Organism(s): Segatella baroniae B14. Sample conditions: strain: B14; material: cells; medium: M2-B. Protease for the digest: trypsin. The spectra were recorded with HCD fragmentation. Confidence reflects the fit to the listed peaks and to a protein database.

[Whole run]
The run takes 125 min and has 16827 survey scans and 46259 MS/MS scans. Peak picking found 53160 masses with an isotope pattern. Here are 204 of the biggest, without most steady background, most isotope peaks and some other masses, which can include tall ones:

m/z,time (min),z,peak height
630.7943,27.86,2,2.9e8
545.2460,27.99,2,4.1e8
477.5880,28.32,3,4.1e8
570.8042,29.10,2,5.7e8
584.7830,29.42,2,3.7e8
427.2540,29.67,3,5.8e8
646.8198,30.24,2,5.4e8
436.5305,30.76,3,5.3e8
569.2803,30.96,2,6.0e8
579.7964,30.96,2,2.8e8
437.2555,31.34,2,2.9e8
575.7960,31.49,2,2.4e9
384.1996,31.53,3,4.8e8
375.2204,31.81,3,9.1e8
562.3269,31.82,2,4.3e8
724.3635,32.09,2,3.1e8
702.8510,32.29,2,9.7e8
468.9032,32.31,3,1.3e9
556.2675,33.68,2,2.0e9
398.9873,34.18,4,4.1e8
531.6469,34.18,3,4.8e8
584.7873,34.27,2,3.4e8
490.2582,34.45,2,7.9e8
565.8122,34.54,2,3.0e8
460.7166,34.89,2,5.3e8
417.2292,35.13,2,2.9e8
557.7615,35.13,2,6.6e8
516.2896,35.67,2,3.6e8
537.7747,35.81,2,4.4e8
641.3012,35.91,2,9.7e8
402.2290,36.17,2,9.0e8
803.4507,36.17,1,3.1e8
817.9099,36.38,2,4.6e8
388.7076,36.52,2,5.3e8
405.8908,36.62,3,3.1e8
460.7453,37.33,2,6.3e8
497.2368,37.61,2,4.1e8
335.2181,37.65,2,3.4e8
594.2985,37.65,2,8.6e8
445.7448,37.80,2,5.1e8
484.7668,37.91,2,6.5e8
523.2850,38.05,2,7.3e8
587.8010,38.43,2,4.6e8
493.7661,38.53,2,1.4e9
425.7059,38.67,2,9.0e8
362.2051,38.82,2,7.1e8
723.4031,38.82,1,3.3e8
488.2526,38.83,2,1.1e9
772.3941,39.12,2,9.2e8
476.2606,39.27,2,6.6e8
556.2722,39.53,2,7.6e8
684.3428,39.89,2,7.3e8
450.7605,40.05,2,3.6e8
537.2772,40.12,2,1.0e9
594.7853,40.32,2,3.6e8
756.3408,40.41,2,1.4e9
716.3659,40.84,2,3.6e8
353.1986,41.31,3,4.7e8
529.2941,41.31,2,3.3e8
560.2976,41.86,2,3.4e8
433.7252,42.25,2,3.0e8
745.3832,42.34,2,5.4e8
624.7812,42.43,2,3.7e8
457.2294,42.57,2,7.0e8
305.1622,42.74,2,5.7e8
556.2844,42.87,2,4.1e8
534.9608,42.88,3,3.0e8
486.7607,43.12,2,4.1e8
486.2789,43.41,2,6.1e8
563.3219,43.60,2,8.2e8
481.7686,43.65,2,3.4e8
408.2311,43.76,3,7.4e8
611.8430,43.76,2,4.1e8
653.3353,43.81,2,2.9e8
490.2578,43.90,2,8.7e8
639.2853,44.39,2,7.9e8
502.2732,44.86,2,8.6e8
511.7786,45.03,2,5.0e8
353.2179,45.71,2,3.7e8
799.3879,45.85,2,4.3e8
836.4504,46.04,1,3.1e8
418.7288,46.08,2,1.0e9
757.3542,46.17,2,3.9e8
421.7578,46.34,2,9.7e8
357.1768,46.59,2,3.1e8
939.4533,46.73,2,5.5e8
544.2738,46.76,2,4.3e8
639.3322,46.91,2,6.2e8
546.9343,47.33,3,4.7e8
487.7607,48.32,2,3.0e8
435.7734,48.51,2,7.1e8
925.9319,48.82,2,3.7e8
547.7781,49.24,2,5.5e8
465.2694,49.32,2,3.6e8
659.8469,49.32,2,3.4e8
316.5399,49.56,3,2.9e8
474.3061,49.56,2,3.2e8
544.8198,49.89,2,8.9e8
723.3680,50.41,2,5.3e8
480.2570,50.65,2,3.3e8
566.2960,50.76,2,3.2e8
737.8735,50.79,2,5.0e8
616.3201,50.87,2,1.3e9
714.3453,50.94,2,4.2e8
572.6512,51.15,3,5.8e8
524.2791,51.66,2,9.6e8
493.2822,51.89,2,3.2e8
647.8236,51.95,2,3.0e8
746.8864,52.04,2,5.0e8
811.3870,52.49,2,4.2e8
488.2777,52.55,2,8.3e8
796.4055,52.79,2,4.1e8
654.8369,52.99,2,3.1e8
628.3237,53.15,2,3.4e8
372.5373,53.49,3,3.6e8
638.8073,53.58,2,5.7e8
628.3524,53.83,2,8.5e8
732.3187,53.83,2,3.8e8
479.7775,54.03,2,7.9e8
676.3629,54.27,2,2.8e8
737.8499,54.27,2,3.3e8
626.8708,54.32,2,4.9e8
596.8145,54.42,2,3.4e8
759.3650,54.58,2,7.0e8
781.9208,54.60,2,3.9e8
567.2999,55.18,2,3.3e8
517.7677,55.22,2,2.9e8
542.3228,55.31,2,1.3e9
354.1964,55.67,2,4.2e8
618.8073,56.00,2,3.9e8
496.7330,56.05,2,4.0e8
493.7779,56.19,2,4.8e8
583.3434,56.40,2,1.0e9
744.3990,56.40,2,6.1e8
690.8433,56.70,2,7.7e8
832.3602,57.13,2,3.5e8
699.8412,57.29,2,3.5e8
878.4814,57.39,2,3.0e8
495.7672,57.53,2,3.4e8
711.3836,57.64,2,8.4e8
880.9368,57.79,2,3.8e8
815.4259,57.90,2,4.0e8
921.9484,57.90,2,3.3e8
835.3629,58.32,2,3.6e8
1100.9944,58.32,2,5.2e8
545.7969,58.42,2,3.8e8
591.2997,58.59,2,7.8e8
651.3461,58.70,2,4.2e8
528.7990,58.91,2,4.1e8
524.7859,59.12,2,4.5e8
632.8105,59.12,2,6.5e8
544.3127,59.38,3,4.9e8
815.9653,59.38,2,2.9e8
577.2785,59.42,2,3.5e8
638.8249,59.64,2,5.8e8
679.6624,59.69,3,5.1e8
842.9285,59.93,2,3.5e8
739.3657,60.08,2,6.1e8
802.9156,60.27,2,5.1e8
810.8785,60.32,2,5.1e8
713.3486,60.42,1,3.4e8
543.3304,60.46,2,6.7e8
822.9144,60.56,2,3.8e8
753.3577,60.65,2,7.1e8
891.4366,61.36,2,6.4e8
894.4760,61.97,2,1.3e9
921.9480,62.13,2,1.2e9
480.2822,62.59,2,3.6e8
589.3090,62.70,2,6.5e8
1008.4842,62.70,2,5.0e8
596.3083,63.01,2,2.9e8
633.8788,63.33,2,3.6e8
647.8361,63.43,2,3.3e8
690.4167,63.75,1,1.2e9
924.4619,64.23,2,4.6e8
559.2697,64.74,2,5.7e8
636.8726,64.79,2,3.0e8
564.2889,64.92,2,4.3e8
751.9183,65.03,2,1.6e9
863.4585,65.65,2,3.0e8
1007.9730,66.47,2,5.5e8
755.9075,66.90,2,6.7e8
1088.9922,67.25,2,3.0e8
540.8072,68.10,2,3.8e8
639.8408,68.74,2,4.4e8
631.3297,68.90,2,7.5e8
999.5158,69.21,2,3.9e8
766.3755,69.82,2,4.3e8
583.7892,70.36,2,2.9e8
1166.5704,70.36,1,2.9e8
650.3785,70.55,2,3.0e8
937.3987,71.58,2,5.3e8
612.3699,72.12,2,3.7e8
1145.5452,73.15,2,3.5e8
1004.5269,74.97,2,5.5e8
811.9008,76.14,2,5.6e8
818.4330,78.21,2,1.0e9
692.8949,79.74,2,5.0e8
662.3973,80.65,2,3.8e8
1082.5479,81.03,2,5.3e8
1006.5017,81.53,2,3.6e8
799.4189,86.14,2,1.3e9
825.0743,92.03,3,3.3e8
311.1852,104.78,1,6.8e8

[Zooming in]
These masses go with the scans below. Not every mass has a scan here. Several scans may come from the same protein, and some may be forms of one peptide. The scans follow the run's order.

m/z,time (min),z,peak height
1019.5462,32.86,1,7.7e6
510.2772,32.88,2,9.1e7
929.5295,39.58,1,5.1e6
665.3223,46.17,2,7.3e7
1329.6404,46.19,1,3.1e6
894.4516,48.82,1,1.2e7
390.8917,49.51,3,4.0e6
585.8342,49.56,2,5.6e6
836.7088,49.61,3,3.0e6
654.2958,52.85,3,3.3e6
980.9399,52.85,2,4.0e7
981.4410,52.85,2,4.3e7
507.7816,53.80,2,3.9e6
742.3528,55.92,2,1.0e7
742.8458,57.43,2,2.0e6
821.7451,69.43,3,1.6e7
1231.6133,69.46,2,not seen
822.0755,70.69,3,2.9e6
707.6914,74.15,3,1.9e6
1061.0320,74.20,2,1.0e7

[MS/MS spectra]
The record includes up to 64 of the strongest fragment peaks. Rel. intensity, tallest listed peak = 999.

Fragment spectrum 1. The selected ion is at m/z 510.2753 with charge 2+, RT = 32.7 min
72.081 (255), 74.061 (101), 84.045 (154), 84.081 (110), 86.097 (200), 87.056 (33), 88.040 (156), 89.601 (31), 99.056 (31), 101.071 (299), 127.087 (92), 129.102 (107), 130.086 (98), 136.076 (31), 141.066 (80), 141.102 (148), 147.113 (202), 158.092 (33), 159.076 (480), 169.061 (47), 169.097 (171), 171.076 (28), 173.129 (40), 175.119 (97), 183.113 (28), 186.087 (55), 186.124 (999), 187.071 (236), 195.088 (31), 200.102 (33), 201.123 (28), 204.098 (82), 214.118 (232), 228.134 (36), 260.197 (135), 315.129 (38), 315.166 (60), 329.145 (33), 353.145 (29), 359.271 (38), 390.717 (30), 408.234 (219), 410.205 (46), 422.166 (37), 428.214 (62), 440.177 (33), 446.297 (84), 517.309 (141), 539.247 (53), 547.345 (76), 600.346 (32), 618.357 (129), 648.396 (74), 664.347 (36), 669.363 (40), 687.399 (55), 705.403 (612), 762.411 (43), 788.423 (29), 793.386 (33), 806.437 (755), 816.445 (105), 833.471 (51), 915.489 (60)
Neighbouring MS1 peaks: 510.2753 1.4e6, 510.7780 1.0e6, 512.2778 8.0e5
What each peak is: Imm-V at 72.08, Imm-T at 74.06, Imm-L/I at 86.10, a(1) at 87.06, TG-H2O internal at 141.07, y(1)-NH3 at 158.09, TG internal at 159.08, VT-CO internal at 173.13, y(1) at 175.12, VT-H2O internal at 183.11, a(2) at 186.12, VT internal at 201.12, b(2) at 214.12, b(3) at 315.17, y(5) at 517.31, y(6)-H2O at 600.35, y(6) at 618.36, y(8)-H2O at 788.42, y(8) at 806.44
Match: NVTSTGTALR
Assignment confidence: firm
From: SusD/RagB family protein (PBR_0284, D8DV05, Segatella baroniae)

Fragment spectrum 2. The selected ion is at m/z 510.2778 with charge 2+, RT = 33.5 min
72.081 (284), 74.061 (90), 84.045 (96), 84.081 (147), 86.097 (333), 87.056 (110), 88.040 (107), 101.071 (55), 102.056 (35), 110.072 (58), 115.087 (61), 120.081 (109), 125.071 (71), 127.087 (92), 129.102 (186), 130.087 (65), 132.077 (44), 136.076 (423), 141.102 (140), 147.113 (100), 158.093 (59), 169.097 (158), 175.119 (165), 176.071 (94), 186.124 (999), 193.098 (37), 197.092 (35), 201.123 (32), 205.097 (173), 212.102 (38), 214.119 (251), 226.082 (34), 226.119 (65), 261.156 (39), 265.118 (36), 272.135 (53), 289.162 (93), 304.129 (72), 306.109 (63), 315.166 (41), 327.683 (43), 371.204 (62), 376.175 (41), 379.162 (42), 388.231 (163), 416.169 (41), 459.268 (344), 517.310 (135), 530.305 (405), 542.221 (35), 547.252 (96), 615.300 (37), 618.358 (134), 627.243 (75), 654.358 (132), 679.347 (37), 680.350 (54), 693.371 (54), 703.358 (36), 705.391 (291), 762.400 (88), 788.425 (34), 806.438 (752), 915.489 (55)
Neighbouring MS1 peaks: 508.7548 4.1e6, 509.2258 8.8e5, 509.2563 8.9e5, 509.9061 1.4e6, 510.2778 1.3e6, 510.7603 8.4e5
Same precursor as scan 1. The peaks in common include that scan's b(2), b(3), y(1), y(5), y(6) and y(8).
What each peak is: Imm-V at 72.08, Imm-T at 74.06, Imm-L/I at 86.10, a(1) at 87.06, y(1)-NH3 at 158.09, y(1) at 175.12, a(2) at 186.12, b(2)-NH3 at 197.09, VT internal at 201.12, b(2) at 214.12, b(3) at 315.17, y(5) at 517.31, y(6) at 618.36, y(7) at 705.39, y(8)-H2O at 788.43, y(8) at 806.44
Match: NVTSTGTALR
Assignment confidence: firm
From: SusD/RagB family protein (PBR_0284, D8DV05, Segatella baroniae)

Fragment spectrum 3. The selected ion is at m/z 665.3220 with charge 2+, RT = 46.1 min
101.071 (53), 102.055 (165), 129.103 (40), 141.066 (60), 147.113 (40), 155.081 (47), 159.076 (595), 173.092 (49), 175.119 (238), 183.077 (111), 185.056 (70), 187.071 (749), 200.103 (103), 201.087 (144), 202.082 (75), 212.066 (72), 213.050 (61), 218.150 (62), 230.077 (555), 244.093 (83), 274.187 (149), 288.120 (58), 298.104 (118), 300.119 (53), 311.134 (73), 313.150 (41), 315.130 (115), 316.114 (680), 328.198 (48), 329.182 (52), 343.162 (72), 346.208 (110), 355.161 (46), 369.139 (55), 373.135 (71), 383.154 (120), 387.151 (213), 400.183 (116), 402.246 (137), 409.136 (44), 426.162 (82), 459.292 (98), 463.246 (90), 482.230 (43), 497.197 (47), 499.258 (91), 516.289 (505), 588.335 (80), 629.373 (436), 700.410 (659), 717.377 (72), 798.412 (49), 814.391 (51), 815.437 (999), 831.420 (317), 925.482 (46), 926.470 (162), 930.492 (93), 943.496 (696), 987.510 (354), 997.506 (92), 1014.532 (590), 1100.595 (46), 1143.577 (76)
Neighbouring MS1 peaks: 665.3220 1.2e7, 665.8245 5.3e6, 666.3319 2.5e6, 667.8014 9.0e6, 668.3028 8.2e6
What each peak is: Imm-Q at 101.07, Imm-E at 102.06, a(2) at 159.08, AE-CO internal at 173.09, y(1) at 175.12, AE-H2O internal at 183.08, b(2) at 187.07, AQ internal at 200.10, AE internal at 201.09, QD internal at 244.09, y(2) at 274.19, a(3) at 288.12, b(3)-H2O at 298.10, AQD internal at 315.13, b(3) at 316.11, b(4)-H2O at 369.14, b(4) at 387.15, y(3) at 402.25, y(8)-H2O++ at 463.25, b(5)-H2O at 497.20, y(4)-NH3 at 499.26, y(4) at 516.29, y(5) at 629.37, y(6) at 700.41, y(7)-NH3 at 798.41, y(7) at 815.44, y(8)-H2O at 925.48, y(8)-NH3 at 926.47, y(8) at 943.50, y(9)-NH3 at 997.51, y(9) at 1014.53, y(10) at 1143.58
Match: DAEAQDALNQVR
Assignment confidence: firm
From: SusD/RagB family protein (PBR_0284, D8DV05, Segatella baroniae)
Probable co-eluting peptide: DNLGVNEEIQAK (2+), giving y(1) at 147.11, y(2) at 218.15, b(2) at 230.08, b(3) at 343.16, y(3) at 346.21, b(4) at 400.18, y(4) at 459.29, y(5) at 588.34, y(6) at 717.38, y(7) at 831.42, y(8) at 930.49, y(9) at 987.51, y(10) at 1100.60

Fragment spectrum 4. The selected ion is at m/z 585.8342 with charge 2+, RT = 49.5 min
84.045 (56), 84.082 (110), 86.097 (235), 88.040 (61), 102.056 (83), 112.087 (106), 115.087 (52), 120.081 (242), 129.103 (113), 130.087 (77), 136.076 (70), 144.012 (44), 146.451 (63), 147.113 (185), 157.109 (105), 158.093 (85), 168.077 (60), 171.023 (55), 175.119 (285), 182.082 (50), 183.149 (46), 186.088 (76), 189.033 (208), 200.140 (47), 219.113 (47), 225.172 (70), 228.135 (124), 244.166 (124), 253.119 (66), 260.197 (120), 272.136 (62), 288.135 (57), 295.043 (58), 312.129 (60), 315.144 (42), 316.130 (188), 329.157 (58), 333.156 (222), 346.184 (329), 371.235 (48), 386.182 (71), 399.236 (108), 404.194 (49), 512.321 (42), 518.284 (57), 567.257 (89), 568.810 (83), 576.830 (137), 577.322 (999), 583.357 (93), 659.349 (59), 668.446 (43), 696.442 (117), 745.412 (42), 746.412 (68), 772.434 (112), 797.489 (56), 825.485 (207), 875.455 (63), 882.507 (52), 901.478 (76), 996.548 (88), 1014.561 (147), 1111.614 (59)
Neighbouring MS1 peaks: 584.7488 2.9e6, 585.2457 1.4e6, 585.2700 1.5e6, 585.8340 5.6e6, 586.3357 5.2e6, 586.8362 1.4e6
What each peak is: Imm-E-H2O at 84.05, Imm-L/I at 86.10, Imm-E at 102.06, Imm-R-NH3 at 112.09, y(1)-H2O at 157.11, y(1)-NH3 at 158.09, y(1) at 175.12, y(2)-NH3 at 272.14, y(3)-NH3 at 329.16, y(3) at 346.18, b(3) at 399.24, b(4) at 512.32, prec-H2O++ at 576.83, prec-NH3++ at 577.32, b(5) at 583.36, y(6) at 659.35, a(6) at 668.45, b(6) at 696.44, y(7) at 772.43, a(7) at 797.49, b(7) at 825.49, b(8) at 882.51, y(8) at 901.48, b(9) at 996.55, y(9) at 1014.56
Match: RLELALEGNR
Assignment confidence: firm
From: SusD/RagB family protein (PBR_0284, D8DV05, Segatella baroniae)

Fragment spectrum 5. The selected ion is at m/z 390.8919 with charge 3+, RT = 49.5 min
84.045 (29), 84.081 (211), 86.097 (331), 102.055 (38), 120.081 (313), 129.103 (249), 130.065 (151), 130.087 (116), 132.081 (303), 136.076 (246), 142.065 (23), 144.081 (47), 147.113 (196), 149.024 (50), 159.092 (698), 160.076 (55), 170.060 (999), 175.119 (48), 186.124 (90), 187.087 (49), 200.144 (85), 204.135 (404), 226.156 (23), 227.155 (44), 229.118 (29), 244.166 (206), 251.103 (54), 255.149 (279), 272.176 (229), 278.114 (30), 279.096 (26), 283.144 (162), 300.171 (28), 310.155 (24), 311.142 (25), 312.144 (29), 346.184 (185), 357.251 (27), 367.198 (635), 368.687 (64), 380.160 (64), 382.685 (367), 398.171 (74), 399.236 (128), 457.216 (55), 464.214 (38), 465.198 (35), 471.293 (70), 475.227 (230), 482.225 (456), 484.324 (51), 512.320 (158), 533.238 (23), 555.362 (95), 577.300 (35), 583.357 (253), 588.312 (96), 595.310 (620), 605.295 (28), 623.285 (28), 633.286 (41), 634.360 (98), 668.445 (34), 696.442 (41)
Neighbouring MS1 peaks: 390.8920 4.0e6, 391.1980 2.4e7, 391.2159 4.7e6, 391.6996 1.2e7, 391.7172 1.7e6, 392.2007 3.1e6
Same neutral mass as scan 4, at another charge and at about the same time. Shared peaks include that scan's b(3), b(4), b(5), b(6), y(1) and y(3).
What each peak is: Imm-E-H2O at 84.05, Imm-L/I at 86.10, Imm-E at 102.06, y(1) at 175.12, y(3) at 346.18, b(3) at 399.24, y(4)-H2O at 457.22, y(4) at 475.23, a(4) at 484.32, b(4) at 512.32, a(5) at 555.36, b(5) at 583.36, y(5) at 588.31, a(6) at 668.45, b(6) at 696.44
Match: RLELALEGNR
Assignment confidence: firm
From: SusD/RagB family protein (PBR_0284, D8DV05, Segatella baroniae)

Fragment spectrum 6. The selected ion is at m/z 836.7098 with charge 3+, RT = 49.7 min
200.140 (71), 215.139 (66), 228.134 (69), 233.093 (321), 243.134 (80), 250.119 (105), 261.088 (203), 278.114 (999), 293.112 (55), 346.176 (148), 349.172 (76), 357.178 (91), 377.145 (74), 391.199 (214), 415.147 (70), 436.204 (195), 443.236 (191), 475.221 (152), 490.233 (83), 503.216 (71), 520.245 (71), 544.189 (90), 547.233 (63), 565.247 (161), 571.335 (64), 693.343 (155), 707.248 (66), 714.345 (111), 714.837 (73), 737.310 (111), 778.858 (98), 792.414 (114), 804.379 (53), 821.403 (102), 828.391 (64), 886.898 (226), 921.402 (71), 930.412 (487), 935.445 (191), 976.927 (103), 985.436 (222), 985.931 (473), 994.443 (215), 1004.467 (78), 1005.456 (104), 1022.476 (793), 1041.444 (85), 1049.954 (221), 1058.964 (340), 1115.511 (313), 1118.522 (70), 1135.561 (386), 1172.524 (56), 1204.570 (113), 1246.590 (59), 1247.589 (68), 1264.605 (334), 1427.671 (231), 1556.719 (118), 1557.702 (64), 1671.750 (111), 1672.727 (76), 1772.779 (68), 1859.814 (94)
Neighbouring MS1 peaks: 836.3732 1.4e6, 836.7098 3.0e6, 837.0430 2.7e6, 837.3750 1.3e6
What each peak is: NL-CO internal at 200.14, LE-CO internal at 215.14, NL internal at 228.13, LE internal at 243.13, a(2) at 250.12, b(2)-NH3 at 261.09, b(2) at 278.11, EY internal at 293.11, y(3) at 349.17, NLE internal at 357.18, b(3) at 391.20, y(4) at 436.20, b(4)-NH3 at 503.22, b(4) at 520.25, y(5)-H2O at 547.23, y(5) at 565.25, y(6) at 693.34, y(12)++ at 714.35, y(13)++ at 778.86, y(7)-NH3 at 804.38, y(7) at 821.40, y(15)++ at 886.90, y(16)-H2O++ at 921.40, y(16)++ at 930.41, y(8) at 935.45, y(17)-H2O++ at 985.44, y(17)-NH3++ at 985.93, y(17)++ at 994.44, y(9)-H2O at 1004.47, y(9)-NH3 at 1005.46, y(9) at 1022.48, y(18)-H2O++ at 1049.95, y(18)++ at 1058.96, y(19)++ at 1115.51, y(10) at 1135.56, y(20)++ at 1172.52, y(11)-H2O at 1246.59, y(11)-NH3 at 1247.59, y(11) at 1264.61, y(12) at 1427.67, y(13) at 1556.72, y(14) at 1671.75, y(15) at 1772.78, y(16) at 1859.81
Match: YNLEQSTDEYEISNQKESSDK via the M+1 peak
Assignment confidence: firm
From: SusD/RagB family protein (PBR_0284, D8DV05, Segatella baroniae)

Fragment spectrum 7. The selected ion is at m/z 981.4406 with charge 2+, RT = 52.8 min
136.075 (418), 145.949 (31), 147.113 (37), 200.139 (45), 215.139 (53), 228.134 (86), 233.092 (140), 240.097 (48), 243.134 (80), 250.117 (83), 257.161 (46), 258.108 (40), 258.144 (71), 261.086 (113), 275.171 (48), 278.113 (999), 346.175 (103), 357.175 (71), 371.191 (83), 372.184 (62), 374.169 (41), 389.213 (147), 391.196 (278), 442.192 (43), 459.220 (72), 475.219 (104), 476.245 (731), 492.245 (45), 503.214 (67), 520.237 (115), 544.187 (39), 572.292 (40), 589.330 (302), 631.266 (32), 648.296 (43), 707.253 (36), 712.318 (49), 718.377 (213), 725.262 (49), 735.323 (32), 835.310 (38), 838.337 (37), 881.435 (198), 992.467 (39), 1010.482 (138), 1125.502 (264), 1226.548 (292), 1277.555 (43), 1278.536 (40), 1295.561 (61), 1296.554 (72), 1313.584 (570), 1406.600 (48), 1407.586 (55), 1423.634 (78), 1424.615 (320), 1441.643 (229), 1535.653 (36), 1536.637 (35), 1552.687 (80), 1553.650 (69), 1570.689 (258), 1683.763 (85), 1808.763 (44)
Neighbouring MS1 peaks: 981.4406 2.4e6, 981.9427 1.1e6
What each peak is: Imm-Y at 136.08, y(1) at 147.11, NL-CO internal at 200.14, LE-CO internal at 215.14, NL internal at 228.13, EQ-H2O internal at 240.10, LE internal at 243.13, a(2) at 250.12, y(2)-H2O at 257.16, EQ internal at 258.11, y(2)-NH3 at 258.14, b(2)-NH3 at 261.09, y(2) at 275.17, b(2) at 278.11, NLE internal at 357.18, LEQ internal at 371.19, y(3)-NH3 at 372.18, b(3)-NH3 at 374.17, y(3) at 389.21, b(3) at 391.20, y(4)-NH3 at 459.22, y(4) at 476.25, a(4) at 492.25, b(4)-NH3 at 503.21, b(4) at 520.24, y(5) at 589.33, b(5)-NH3 at 631.27, b(5) at 648.30, y(12)-H2O++ at 712.32, y(6) at 718.38, b(6) at 735.32, y(7) at 881.44, y(8)-H2O at 992.47, y(8) at 1010.48, y(9) at 1125.50, y(10) at 1226.55, y(11)-H2O at 1295.56, y(11)-NH3 at 1296.55, y(11) at 1313.58, y(12)-H2O at 1423.63, y(12)-NH3 at 1424.62, y(12) at 1441.64, y(13)-H2O at 1552.69, y(13)-NH3 at 1553.65, y(13) at 1570.69, y(14) at 1683.76
Match: YNLEQSTDEYEISNQK via the M+1 peak
Assignment confidence: firm
From: SusD/RagB family protein (PBR_0284, D8DV05, Segatella baroniae)

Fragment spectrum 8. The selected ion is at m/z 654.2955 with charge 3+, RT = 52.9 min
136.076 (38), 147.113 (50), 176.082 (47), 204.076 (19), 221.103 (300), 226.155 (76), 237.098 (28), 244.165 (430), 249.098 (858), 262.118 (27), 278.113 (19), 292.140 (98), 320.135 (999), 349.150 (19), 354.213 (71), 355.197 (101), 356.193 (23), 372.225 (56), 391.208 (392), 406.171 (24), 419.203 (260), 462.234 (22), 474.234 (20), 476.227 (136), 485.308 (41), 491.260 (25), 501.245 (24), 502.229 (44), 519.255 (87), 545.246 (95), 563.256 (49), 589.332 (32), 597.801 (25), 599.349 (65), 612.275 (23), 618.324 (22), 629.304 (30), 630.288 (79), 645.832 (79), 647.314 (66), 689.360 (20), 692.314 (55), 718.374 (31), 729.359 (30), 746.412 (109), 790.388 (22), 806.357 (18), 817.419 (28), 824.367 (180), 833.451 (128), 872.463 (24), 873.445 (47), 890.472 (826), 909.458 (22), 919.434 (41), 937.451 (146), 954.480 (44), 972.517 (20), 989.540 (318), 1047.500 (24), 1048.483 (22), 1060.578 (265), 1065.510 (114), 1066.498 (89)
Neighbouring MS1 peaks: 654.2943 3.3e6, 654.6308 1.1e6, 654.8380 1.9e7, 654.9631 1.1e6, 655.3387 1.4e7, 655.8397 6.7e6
What each peak is: Imm-Y at 136.08, y(1) at 147.11, b(2) at 278.11, b(4)-H2O at 502.23, y(9)++ at 563.26, y(5) at 589.33, b(5)-H2O at 630.29, y(6) at 718.37
Match: YNLEQSTDEYEISNQK
Assignment confidence: good
From: SusD/RagB family protein (PBR_0284, D8DV05, Segatella baroniae)

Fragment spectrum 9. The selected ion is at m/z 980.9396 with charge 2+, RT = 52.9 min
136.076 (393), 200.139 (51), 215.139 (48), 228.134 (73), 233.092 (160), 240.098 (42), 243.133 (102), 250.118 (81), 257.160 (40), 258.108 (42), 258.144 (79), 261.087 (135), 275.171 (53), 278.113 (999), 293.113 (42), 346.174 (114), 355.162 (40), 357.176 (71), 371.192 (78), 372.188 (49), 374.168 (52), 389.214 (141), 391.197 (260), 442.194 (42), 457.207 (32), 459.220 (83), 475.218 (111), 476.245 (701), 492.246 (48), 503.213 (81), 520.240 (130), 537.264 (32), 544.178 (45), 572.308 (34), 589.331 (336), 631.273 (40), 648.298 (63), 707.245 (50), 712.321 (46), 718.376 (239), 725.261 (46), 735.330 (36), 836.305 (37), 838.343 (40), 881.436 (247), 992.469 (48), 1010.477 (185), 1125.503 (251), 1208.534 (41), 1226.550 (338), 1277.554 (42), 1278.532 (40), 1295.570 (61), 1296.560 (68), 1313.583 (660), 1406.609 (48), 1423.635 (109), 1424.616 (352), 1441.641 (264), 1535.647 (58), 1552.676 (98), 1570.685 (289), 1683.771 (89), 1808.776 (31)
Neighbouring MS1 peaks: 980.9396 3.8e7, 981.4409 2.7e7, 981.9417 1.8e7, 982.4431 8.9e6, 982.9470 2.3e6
The same neutral mass as scan 8, at another charge and at about the same time. Shared peaks include that scan's b(2), y(5) and y(6).
What each peak is: Imm-Y at 136.08, NL-CO internal at 200.14, LE-CO internal at 215.14, NL internal at 228.13, EQ-H2O internal at 240.10, LE internal at 243.13, a(2) at 250.12, y(2)-H2O at 257.16, EQ internal at 258.11, y(2)-NH3 at 258.14, b(2)-NH3 at 261.09, y(2) at 275.17, b(2) at 278.11, EY internal at 293.11, NLE internal at 357.18, LEQ internal at 371.19, y(3)-NH3 at 372.19, b(3)-NH3 at 374.17, y(3) at 389.21, b(3) at 391.20, y(4)-NH3 at 459.22, y(4) at 476.25, a(4) at 492.25, b(4)-NH3 at 503.21, b(4) at 520.24, y(5)-NH3 at 572.31, y(5) at 589.33, b(5)-NH3 at 631.27, b(5) at 648.30, y(12)-H2O++ at 712.32, y(6) at 718.38, b(6) at 735.33, y(7) at 881.44, y(8)-H2O at 992.47, y(8) at 1010.48, y(9) at 1125.50, y(10)-H2O at 1208.53, y(10) at 1226.55, y(11)-H2O at 1295.57, y(11)-NH3 at 1296.56, y(11) at 1313.58, y(12)-H2O at 1423.64, y(12)-NH3 at 1424.62, y(12) at 1441.64, y(13)-H2O at 1552.68, y(13) at 1570.69, y(14) at 1683.77
Match: YNLEQSTDEYEISNQK
Assignment confidence: firm
From: SusD/RagB family protein (PBR_0284, D8DV05, Segatella baroniae)

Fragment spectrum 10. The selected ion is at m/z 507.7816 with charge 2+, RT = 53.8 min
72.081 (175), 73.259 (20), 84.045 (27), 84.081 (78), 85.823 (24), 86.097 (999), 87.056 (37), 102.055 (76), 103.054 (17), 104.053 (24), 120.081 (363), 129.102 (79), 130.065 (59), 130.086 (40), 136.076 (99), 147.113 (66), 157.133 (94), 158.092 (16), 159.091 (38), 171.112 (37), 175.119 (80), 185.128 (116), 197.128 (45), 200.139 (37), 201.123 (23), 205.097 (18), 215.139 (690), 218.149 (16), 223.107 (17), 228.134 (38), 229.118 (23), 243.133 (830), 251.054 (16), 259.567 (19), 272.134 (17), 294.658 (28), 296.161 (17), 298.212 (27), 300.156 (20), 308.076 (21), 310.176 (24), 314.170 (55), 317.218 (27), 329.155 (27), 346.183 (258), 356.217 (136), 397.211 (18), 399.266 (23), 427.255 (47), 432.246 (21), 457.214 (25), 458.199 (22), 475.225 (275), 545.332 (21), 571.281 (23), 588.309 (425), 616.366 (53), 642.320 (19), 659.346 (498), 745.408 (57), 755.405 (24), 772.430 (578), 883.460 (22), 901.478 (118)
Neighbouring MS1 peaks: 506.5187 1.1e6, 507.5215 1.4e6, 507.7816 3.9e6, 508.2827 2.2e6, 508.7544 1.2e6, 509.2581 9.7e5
Compared with scan 4, the neutral mass is about 156.11 Da lighter. Shared peaks include scan 4's y(1), y(3), y(6), y(7) and y(8). Shifted by that mass: scan 4's b(3) to 243.13 (b(2) here), b(4) to 356.22 (b(3) here), b(5) to 427.26 (b(4) here).
What each peak is: Imm-E-H2O at 84.05, Imm-L/I at 86.10, Imm-N at 87.06, Imm-E at 102.06, LA-CO internal at 157.13, y(1)-NH3 at 158.09, y(1) at 175.12, LA internal at 185.13, a(2) at 215.14, b(2) at 243.13, y(2)-NH3 at 272.13, y(5)++ at 294.66, ELA-H2O internal at 296.16, LAL internal at 298.21, LEG internal at 300.16, ELA internal at 314.17, y(3)-NH3 at 329.16, y(3) at 346.18, b(3) at 356.22, b(4) at 427.26, y(4)-H2O at 457.21, y(4)-NH3 at 458.20, y(4) at 475.23, y(5)-NH3 at 571.28, y(5) at 588.31, y(6)-NH3 at 642.32, y(6) at 659.35, y(7)-NH3 at 755.41, y(7) at 772.43, y(8)-H2O at 883.46, y(8) at 901.48
Match: LELALEGNR
Assignment confidence: firm
From: SusD/RagB family protein (PBR_0284, D8DV05, Segatella baroniae)

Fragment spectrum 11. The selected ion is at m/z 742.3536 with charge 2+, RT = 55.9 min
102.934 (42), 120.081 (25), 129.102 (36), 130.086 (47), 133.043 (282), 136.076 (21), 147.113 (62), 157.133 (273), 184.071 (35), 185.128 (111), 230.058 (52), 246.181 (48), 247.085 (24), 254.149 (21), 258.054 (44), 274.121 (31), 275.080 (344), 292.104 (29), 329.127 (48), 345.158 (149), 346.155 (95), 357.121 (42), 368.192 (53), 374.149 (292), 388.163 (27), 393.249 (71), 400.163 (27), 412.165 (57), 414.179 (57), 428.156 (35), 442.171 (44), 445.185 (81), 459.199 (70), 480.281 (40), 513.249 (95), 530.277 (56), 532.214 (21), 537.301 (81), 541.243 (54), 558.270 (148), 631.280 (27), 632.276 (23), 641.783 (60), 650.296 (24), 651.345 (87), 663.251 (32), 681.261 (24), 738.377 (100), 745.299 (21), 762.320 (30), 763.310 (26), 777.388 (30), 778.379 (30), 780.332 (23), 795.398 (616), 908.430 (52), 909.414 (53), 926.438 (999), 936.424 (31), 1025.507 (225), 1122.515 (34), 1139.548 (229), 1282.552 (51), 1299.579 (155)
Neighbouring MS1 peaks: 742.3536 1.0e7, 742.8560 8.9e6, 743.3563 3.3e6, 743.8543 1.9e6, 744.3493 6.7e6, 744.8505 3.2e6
What each peak is: Imm-F at 120.08, y(1)-H2O at 129.10, y(1)-NH3 at 130.09, Imm-C(cam) at 133.04, y(1) at 147.11, a(2) at 157.13, b(2) at 185.13, y(2) at 246.18, C(cam)N-CO internal at 247.09, IC(cam) internal at 274.12, C(cam)N internal at 275.08, b(3) at 345.16, C(cam)NV internal at 374.15, IC(cam)N internal at 388.16, y(3) at 393.25, b(4)-NH3 at 442.17, b(4) at 459.20, y(4) at 480.28, a(5) at 530.28, y(5) at 537.30, b(5)-NH3 at 541.24, b(5) at 558.27, y(12)-NH3++ at 641.78, y(12)++ at 650.30, y(6) at 651.35, y(7) at 738.38, y(8)-H2O at 777.39, y(8)-NH3 at 778.38, y(8) at 795.40, y(9)-H2O at 908.43, y(9)-NH3 at 909.41, y(9) at 926.44, y(10) at 1025.51, y(11)-NH3 at 1122.52, y(11) at 1139.55, y(12)-NH3 at 1282.55, y(12) at 1299.58
Match: AIC(cam)NVMGSNGSFVK
Assignment confidence: firm
From: SusD/RagB family protein (PBR_0284, D8DV05, Segatella baroniae)

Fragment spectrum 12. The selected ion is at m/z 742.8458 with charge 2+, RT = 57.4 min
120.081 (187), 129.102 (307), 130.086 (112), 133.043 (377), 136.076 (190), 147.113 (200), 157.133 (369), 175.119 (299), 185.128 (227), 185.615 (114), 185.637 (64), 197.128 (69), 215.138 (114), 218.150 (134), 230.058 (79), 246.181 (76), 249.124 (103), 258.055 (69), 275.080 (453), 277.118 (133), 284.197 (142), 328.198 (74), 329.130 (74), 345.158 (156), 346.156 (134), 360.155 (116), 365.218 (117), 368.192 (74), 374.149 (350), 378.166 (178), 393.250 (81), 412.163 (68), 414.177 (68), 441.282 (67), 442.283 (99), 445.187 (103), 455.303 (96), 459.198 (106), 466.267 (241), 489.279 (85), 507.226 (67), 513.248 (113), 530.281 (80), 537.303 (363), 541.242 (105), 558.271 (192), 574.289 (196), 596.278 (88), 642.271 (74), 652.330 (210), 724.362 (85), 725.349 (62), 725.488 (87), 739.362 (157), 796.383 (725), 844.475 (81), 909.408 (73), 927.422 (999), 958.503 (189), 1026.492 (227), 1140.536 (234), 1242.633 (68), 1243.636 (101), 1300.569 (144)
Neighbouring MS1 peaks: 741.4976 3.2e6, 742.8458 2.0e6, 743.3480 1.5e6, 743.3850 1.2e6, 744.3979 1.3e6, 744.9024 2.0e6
Compared with scan 11, the neutral mass is about 0.98 Da heavier. Shared peaks include that scan's b(2), b(3), b(4), b(5), y(1), y(2), y(3) and y(5). Moved by the same mass: scan 11's y(6) to 652.33, y(7) to 739.36, y(8) to 796.38, y(9) to 927.42, y(10) to 1026.49.
What each peak is: Imm-F at 120.08, y(1)-H2O at 129.10, y(1)-NH3 at 130.09, Imm-C(cam) at 133.04, y(1) at 147.11, a(2) at 157.13, b(2) at 185.13, y(2) at 246.18, C(cam)N internal at 275.08, b(3) at 345.16, C(cam)NV internal at 374.15, y(3) at 393.25, b(4) at 459.20, y(5) at 537.30, b(5)-NH3 at 541.24, b(5) at 558.27, y(12)-NH3++ at 642.27, y(6) at 652.33, y(7) at 739.36, y(8) at 796.38, y(9)-H2O at 909.41, y(9) at 927.42, y(10) at 1026.49, y(11) at 1140.54, y(12) at 1300.57
Match: AIC(cam)NVMGSN(deam)GSFVK
Assignment confidence: firm
From: SusD/RagB family protein (PBR_0284, D8DV05, Segatella baroniae)

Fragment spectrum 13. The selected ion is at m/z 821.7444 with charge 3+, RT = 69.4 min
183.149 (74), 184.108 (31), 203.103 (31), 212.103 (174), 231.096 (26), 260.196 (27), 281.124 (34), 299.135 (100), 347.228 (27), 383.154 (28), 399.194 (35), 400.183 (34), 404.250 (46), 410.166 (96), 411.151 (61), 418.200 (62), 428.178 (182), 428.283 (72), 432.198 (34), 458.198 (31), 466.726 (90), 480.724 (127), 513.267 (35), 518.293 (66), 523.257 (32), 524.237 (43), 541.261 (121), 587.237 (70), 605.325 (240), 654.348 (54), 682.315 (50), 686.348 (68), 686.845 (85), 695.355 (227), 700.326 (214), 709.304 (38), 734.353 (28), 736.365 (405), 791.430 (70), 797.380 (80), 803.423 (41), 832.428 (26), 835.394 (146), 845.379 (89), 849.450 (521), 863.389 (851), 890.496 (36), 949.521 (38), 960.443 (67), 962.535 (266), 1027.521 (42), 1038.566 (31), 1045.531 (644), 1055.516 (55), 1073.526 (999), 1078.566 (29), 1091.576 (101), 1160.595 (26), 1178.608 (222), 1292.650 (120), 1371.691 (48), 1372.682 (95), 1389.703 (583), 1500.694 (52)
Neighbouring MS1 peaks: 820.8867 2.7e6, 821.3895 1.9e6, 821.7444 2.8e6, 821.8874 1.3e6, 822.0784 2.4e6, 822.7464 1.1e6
What each peak is: PN-CO internal at 184.11, PN internal at 212.10, y(2) at 260.20, PNS-H2O internal at 281.12, PNS internal at 299.14, y(3) at 347.23, y(4) at 404.25, PNSE internal at 428.18, b(7)++ at 432.20, b(4) at 458.20, b(8)++ at 480.72, y(5) at 518.29, PNSEI internal at 541.26, b(5) at 587.24, y(6) at 605.33, PNSEII internal at 654.35, b(6)-H2O at 682.32, y(13)-H2O++ at 686.35, y(13)-NH3++ at 686.85, y(13)++ at 695.36, b(6) at 700.33, y(7) at 736.37, y(8)-NH3 at 832.43, a(7) at 835.39, b(7)-H2O at 845.38, y(8) at 849.45, b(7) at 863.39, b(8) at 960.44, y(9) at 962.54, a(9) at 1045.53, b(9)-H2O at 1055.52, b(9) at 1073.53, y(10) at 1091.58, y(11)-H2O at 1160.60, y(11) at 1178.61, y(12) at 1292.65, y(13)-H2O at 1371.69, y(13)-NH3 at 1372.68, y(13) at 1389.70, b(13) at 1500.69
Match: EGRDELYPIPNSEIIMSNGSLK via the M+1 peak
Assignment confidence: firm
From: SusD/RagB family protein (PBR_0284, D8DV05, Segatella baroniae)

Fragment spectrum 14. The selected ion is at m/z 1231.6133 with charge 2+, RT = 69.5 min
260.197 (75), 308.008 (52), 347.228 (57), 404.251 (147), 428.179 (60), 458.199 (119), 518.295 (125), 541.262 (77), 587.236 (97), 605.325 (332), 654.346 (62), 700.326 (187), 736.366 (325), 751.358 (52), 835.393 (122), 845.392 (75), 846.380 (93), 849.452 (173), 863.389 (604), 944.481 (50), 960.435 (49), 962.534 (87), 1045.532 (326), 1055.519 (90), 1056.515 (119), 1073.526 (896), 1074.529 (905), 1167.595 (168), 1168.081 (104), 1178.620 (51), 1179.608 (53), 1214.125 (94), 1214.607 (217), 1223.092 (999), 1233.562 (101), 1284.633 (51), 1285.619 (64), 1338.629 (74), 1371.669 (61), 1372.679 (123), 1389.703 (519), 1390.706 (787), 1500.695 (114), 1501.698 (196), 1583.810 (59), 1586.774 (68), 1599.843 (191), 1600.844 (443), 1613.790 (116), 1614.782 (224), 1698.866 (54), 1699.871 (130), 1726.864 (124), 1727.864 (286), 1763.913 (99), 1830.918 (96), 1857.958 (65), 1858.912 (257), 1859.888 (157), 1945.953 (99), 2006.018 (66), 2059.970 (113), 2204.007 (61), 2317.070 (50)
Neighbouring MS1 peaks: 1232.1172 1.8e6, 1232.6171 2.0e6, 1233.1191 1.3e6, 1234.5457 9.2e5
What each peak is: y(2) at 260.20, y(3) at 347.23, y(4) at 404.25, PNSE internal at 428.18, b(4) at 458.20, y(5) at 518.30, PNSEI internal at 541.26, y(6) at 605.33, PNSEII internal at 654.35, b(6) at 700.33, y(7) at 736.37, a(7) at 835.39, y(8) at 849.45, b(7) at 863.39, b(8) at 960.44, y(9) at 962.53, a(9) at 1045.53, b(9)-H2O at 1055.52, b(9)-H2O M+1 at 1056.52, b(9) at 1073.53, b(9) M+1 at 1074.53, prec-NH3++ at 1223.09, b(11) at 1284.63, y(13)-NH3 at 1372.68, y(13) at 1389.70, y(13) M+1 at 1390.71, b(13) at 1500.70, b(13) M+1 at 1501.70, y(15) at 1599.84, b(14) at 1613.79, b(14) M+1 at 1614.78, a(15) at 1698.87, b(15) at 1726.86
Match: EGRDELYPIPNSEIIMSNGSLK
Assignment confidence: firm
From: SusD/RagB family protein (PBR_0284, D8DV05, Segatella baroniae)

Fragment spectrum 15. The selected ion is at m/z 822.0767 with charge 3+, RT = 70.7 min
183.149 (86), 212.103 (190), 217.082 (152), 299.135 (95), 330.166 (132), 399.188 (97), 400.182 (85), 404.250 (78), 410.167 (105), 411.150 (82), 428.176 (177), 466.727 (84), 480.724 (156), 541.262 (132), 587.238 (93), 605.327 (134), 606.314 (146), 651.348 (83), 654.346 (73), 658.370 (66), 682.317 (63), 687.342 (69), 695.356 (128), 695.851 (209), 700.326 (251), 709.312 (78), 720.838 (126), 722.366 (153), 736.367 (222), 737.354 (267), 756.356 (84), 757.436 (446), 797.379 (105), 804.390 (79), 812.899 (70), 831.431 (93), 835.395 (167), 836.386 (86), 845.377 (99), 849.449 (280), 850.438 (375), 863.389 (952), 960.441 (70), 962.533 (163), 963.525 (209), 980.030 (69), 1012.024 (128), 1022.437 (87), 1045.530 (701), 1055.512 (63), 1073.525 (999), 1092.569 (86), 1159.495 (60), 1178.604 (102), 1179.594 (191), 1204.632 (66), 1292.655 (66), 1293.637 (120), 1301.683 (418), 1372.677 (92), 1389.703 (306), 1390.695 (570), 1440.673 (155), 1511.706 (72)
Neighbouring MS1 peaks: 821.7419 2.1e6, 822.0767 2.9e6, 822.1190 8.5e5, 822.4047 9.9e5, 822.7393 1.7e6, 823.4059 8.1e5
What each peak is: PN internal at 212.10, SE internal at 217.08, PNS internal at 299.14, SEI internal at 330.17, y(4) at 404.25, PNSE internal at 428.18, b(8)++ at 480.72, PNSEI internal at 541.26, b(5) at 587.24, y(6) at 606.31, PNSEII internal at 654.35, b(6)-H2O at 682.32, y(13)-NH3++ at 687.34, y(13)++ at 695.85, b(6) at 700.33, y(7) at 737.35, a(7) at 835.40, b(7)-H2O at 845.38, y(8) at 850.44, b(7) at 863.39, b(8) at 960.44, y(9) at 963.53, a(9) at 1045.53, b(9)-H2O at 1055.51, b(9) at 1073.53, y(10) at 1092.57, y(11) at 1179.59, y(12) at 1293.64, y(13)-H2O at 1372.68, y(13) at 1390.70
Match: EGRDELYPIPNSEIIMSN(deam)GSLK via the M+1 peak
Assignment confidence: speculative
Runners-up: EGRDELYPIPNSEIIMSNGSLK via the M+2 peak (speculative); EGRDELYPIPN(deam)SEIIMSNGSLK via the M+1 peak (speculative)
From: SusD/RagB family protein (PBR_0284, D8DV05, Segatella baroniae)

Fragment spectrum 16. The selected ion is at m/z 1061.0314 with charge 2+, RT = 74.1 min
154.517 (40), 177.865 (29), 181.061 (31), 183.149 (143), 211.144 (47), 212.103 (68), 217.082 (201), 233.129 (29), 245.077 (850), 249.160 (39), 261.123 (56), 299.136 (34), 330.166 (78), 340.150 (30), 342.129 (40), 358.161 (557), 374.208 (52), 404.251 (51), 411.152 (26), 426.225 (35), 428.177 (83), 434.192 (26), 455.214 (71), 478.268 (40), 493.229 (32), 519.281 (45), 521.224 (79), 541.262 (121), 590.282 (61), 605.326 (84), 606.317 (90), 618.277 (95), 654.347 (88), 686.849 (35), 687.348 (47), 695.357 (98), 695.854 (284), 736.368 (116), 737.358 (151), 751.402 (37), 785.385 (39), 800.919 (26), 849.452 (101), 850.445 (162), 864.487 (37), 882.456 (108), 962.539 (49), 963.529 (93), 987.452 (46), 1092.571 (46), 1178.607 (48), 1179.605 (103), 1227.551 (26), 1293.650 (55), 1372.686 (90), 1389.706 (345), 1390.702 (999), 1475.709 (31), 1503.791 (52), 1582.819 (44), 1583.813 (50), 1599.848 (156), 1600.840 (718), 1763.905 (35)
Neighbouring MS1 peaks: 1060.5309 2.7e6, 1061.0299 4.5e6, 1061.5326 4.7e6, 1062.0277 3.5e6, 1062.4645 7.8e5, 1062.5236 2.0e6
What each peak is: PI-CO internal at 183.15, PI internal at 211.14, PN internal at 212.10, a(2) at 217.08, YP-CO internal at 233.13, b(2) at 245.08, YP internal at 261.12, PNS internal at 299.14, a(3) at 330.17, b(3)-H2O at 340.15, b(3) at 358.16, LYP internal at 374.21, y(4) at 404.25, y(5) at 519.28, b(4) at 521.22, y(6) at 606.32, b(5) at 618.28, PNSEII internal at 654.35, y(13)-H2O++ at 686.85, y(13)-NH3++ at 687.35, y(13)++ at 695.85, y(7) at 737.36, y(15)++ at 800.92, y(8) at 850.45, y(16)++ at 882.46, y(9) at 963.53, y(10) at 1092.57, y(11) at 1179.61, y(12) at 1293.65, y(13)-H2O at 1372.69, y(13) at 1390.70, y(14) at 1503.79, y(15)-H2O at 1582.82, y(15)-NH3 at 1583.81, y(15) at 1600.84, y(16) at 1763.91
Match: DELYPIPNSEIIMSN(deam)GSLK
Assignment confidence: good
From: SusD/RagB family protein (PBR_0284, D8DV05, Segatella baroniae)

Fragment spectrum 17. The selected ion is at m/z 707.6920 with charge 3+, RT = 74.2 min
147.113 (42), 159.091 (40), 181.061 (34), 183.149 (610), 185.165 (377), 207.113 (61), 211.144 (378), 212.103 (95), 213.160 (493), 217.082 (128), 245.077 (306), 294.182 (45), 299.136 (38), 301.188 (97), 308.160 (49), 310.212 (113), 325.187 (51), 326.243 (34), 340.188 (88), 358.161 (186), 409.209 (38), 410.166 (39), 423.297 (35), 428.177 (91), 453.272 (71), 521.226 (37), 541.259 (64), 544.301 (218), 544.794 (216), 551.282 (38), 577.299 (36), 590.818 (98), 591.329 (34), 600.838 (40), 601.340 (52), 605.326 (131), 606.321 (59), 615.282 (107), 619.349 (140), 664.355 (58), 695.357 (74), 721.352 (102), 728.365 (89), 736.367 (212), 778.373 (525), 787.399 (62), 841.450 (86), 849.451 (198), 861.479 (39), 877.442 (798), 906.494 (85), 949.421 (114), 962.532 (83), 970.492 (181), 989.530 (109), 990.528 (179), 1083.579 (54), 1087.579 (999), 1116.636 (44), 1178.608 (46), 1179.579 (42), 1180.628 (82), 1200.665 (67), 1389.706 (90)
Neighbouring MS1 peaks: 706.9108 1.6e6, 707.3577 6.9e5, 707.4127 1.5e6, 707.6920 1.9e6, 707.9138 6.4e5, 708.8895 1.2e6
What each peak is: y(1) at 147.11, a(2) at 217.08, b(2) at 245.08, b(3) at 358.16, b(4) at 521.23, y(6) at 605.33, y(13)++ at 695.36, y(7) at 736.37, y(8) at 849.45, y(9) at 962.53, y(11) at 1178.61, y(13) at 1389.71
Match: DELYPIPNSEIIMSNGSLK via the M+1 peak
Assignment confidence: firm
From: SusD/RagB family protein (PBR_0284, D8DV05, Segatella baroniae)

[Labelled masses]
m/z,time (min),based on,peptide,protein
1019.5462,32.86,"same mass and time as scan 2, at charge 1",NVTSTGTALR,SusD/RagB family protein (D8DV05)
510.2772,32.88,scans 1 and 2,NVTSTGTALR,SusD/RagB family protein (D8DV05)
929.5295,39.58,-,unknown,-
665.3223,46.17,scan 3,DAEAQDALNQVR,SusD/RagB family protein (D8DV05)
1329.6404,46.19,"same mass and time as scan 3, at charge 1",DAEAQDALNQVR,SusD/RagB family protein (D8DV05)
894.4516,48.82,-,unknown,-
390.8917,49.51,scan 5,RLELALEGNR,SusD/RagB family protein (D8DV05)
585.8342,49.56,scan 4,RLELALEGNR,SusD/RagB family protein (D8DV05)
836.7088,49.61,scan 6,YNLEQSTDEYEISNQKESSDK via the M+1 peak,SusD/RagB family protein (D8DV05)
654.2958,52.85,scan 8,YNLEQSTDEYEISNQK,SusD/RagB family protein (D8DV05)
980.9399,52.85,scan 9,YNLEQSTDEYEISNQK,SusD/RagB family protein (D8DV05)
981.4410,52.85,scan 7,YNLEQSTDEYEISNQK via the M+1 peak,SusD/RagB family protein (D8DV05)
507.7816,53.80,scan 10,LELALEGNR,SusD/RagB family protein (D8DV05)
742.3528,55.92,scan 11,AIC(cam)NVMGSNGSFVK,SusD/RagB family protein (D8DV05)
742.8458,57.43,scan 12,AIC(cam)NVMGSN(deam)GSFVK,SusD/RagB family protein (D8DV05)
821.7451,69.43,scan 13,EGRDELYPIPNSEIIMSNGSLK via the M+1 peak,SusD/RagB family protein (D8DV05)
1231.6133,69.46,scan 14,EGRDELYPIPNSEIIMSNGSLK,SusD/RagB family protein (D8DV05)
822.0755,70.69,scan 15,EGRDELYPIPNSEIIMSN(deam)GSLK via the M+1 peak (uncertain),SusD/RagB family protein (D8DV05)
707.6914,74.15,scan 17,DELYPIPNSEIIMSNGSLK via the M+1 peak,SusD/RagB family protein (D8DV05)
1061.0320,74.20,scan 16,DELYPIPNSEIIMSN(deam)GSLK,SusD/RagB family protein (D8DV05)

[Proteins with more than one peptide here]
- Scans 1, 2, 3, 4, 5, 6, 7, 8, 9, 10, 11, 12, 13, 14, 15, 16 and 17: 9 peptides of SusD/RagB family protein (PBR_0284, D8DV05, Segatella baroniae). These scans cover residues 415-426, 433-442, 450-459, 474-508 and 514-535 of its 541 residues.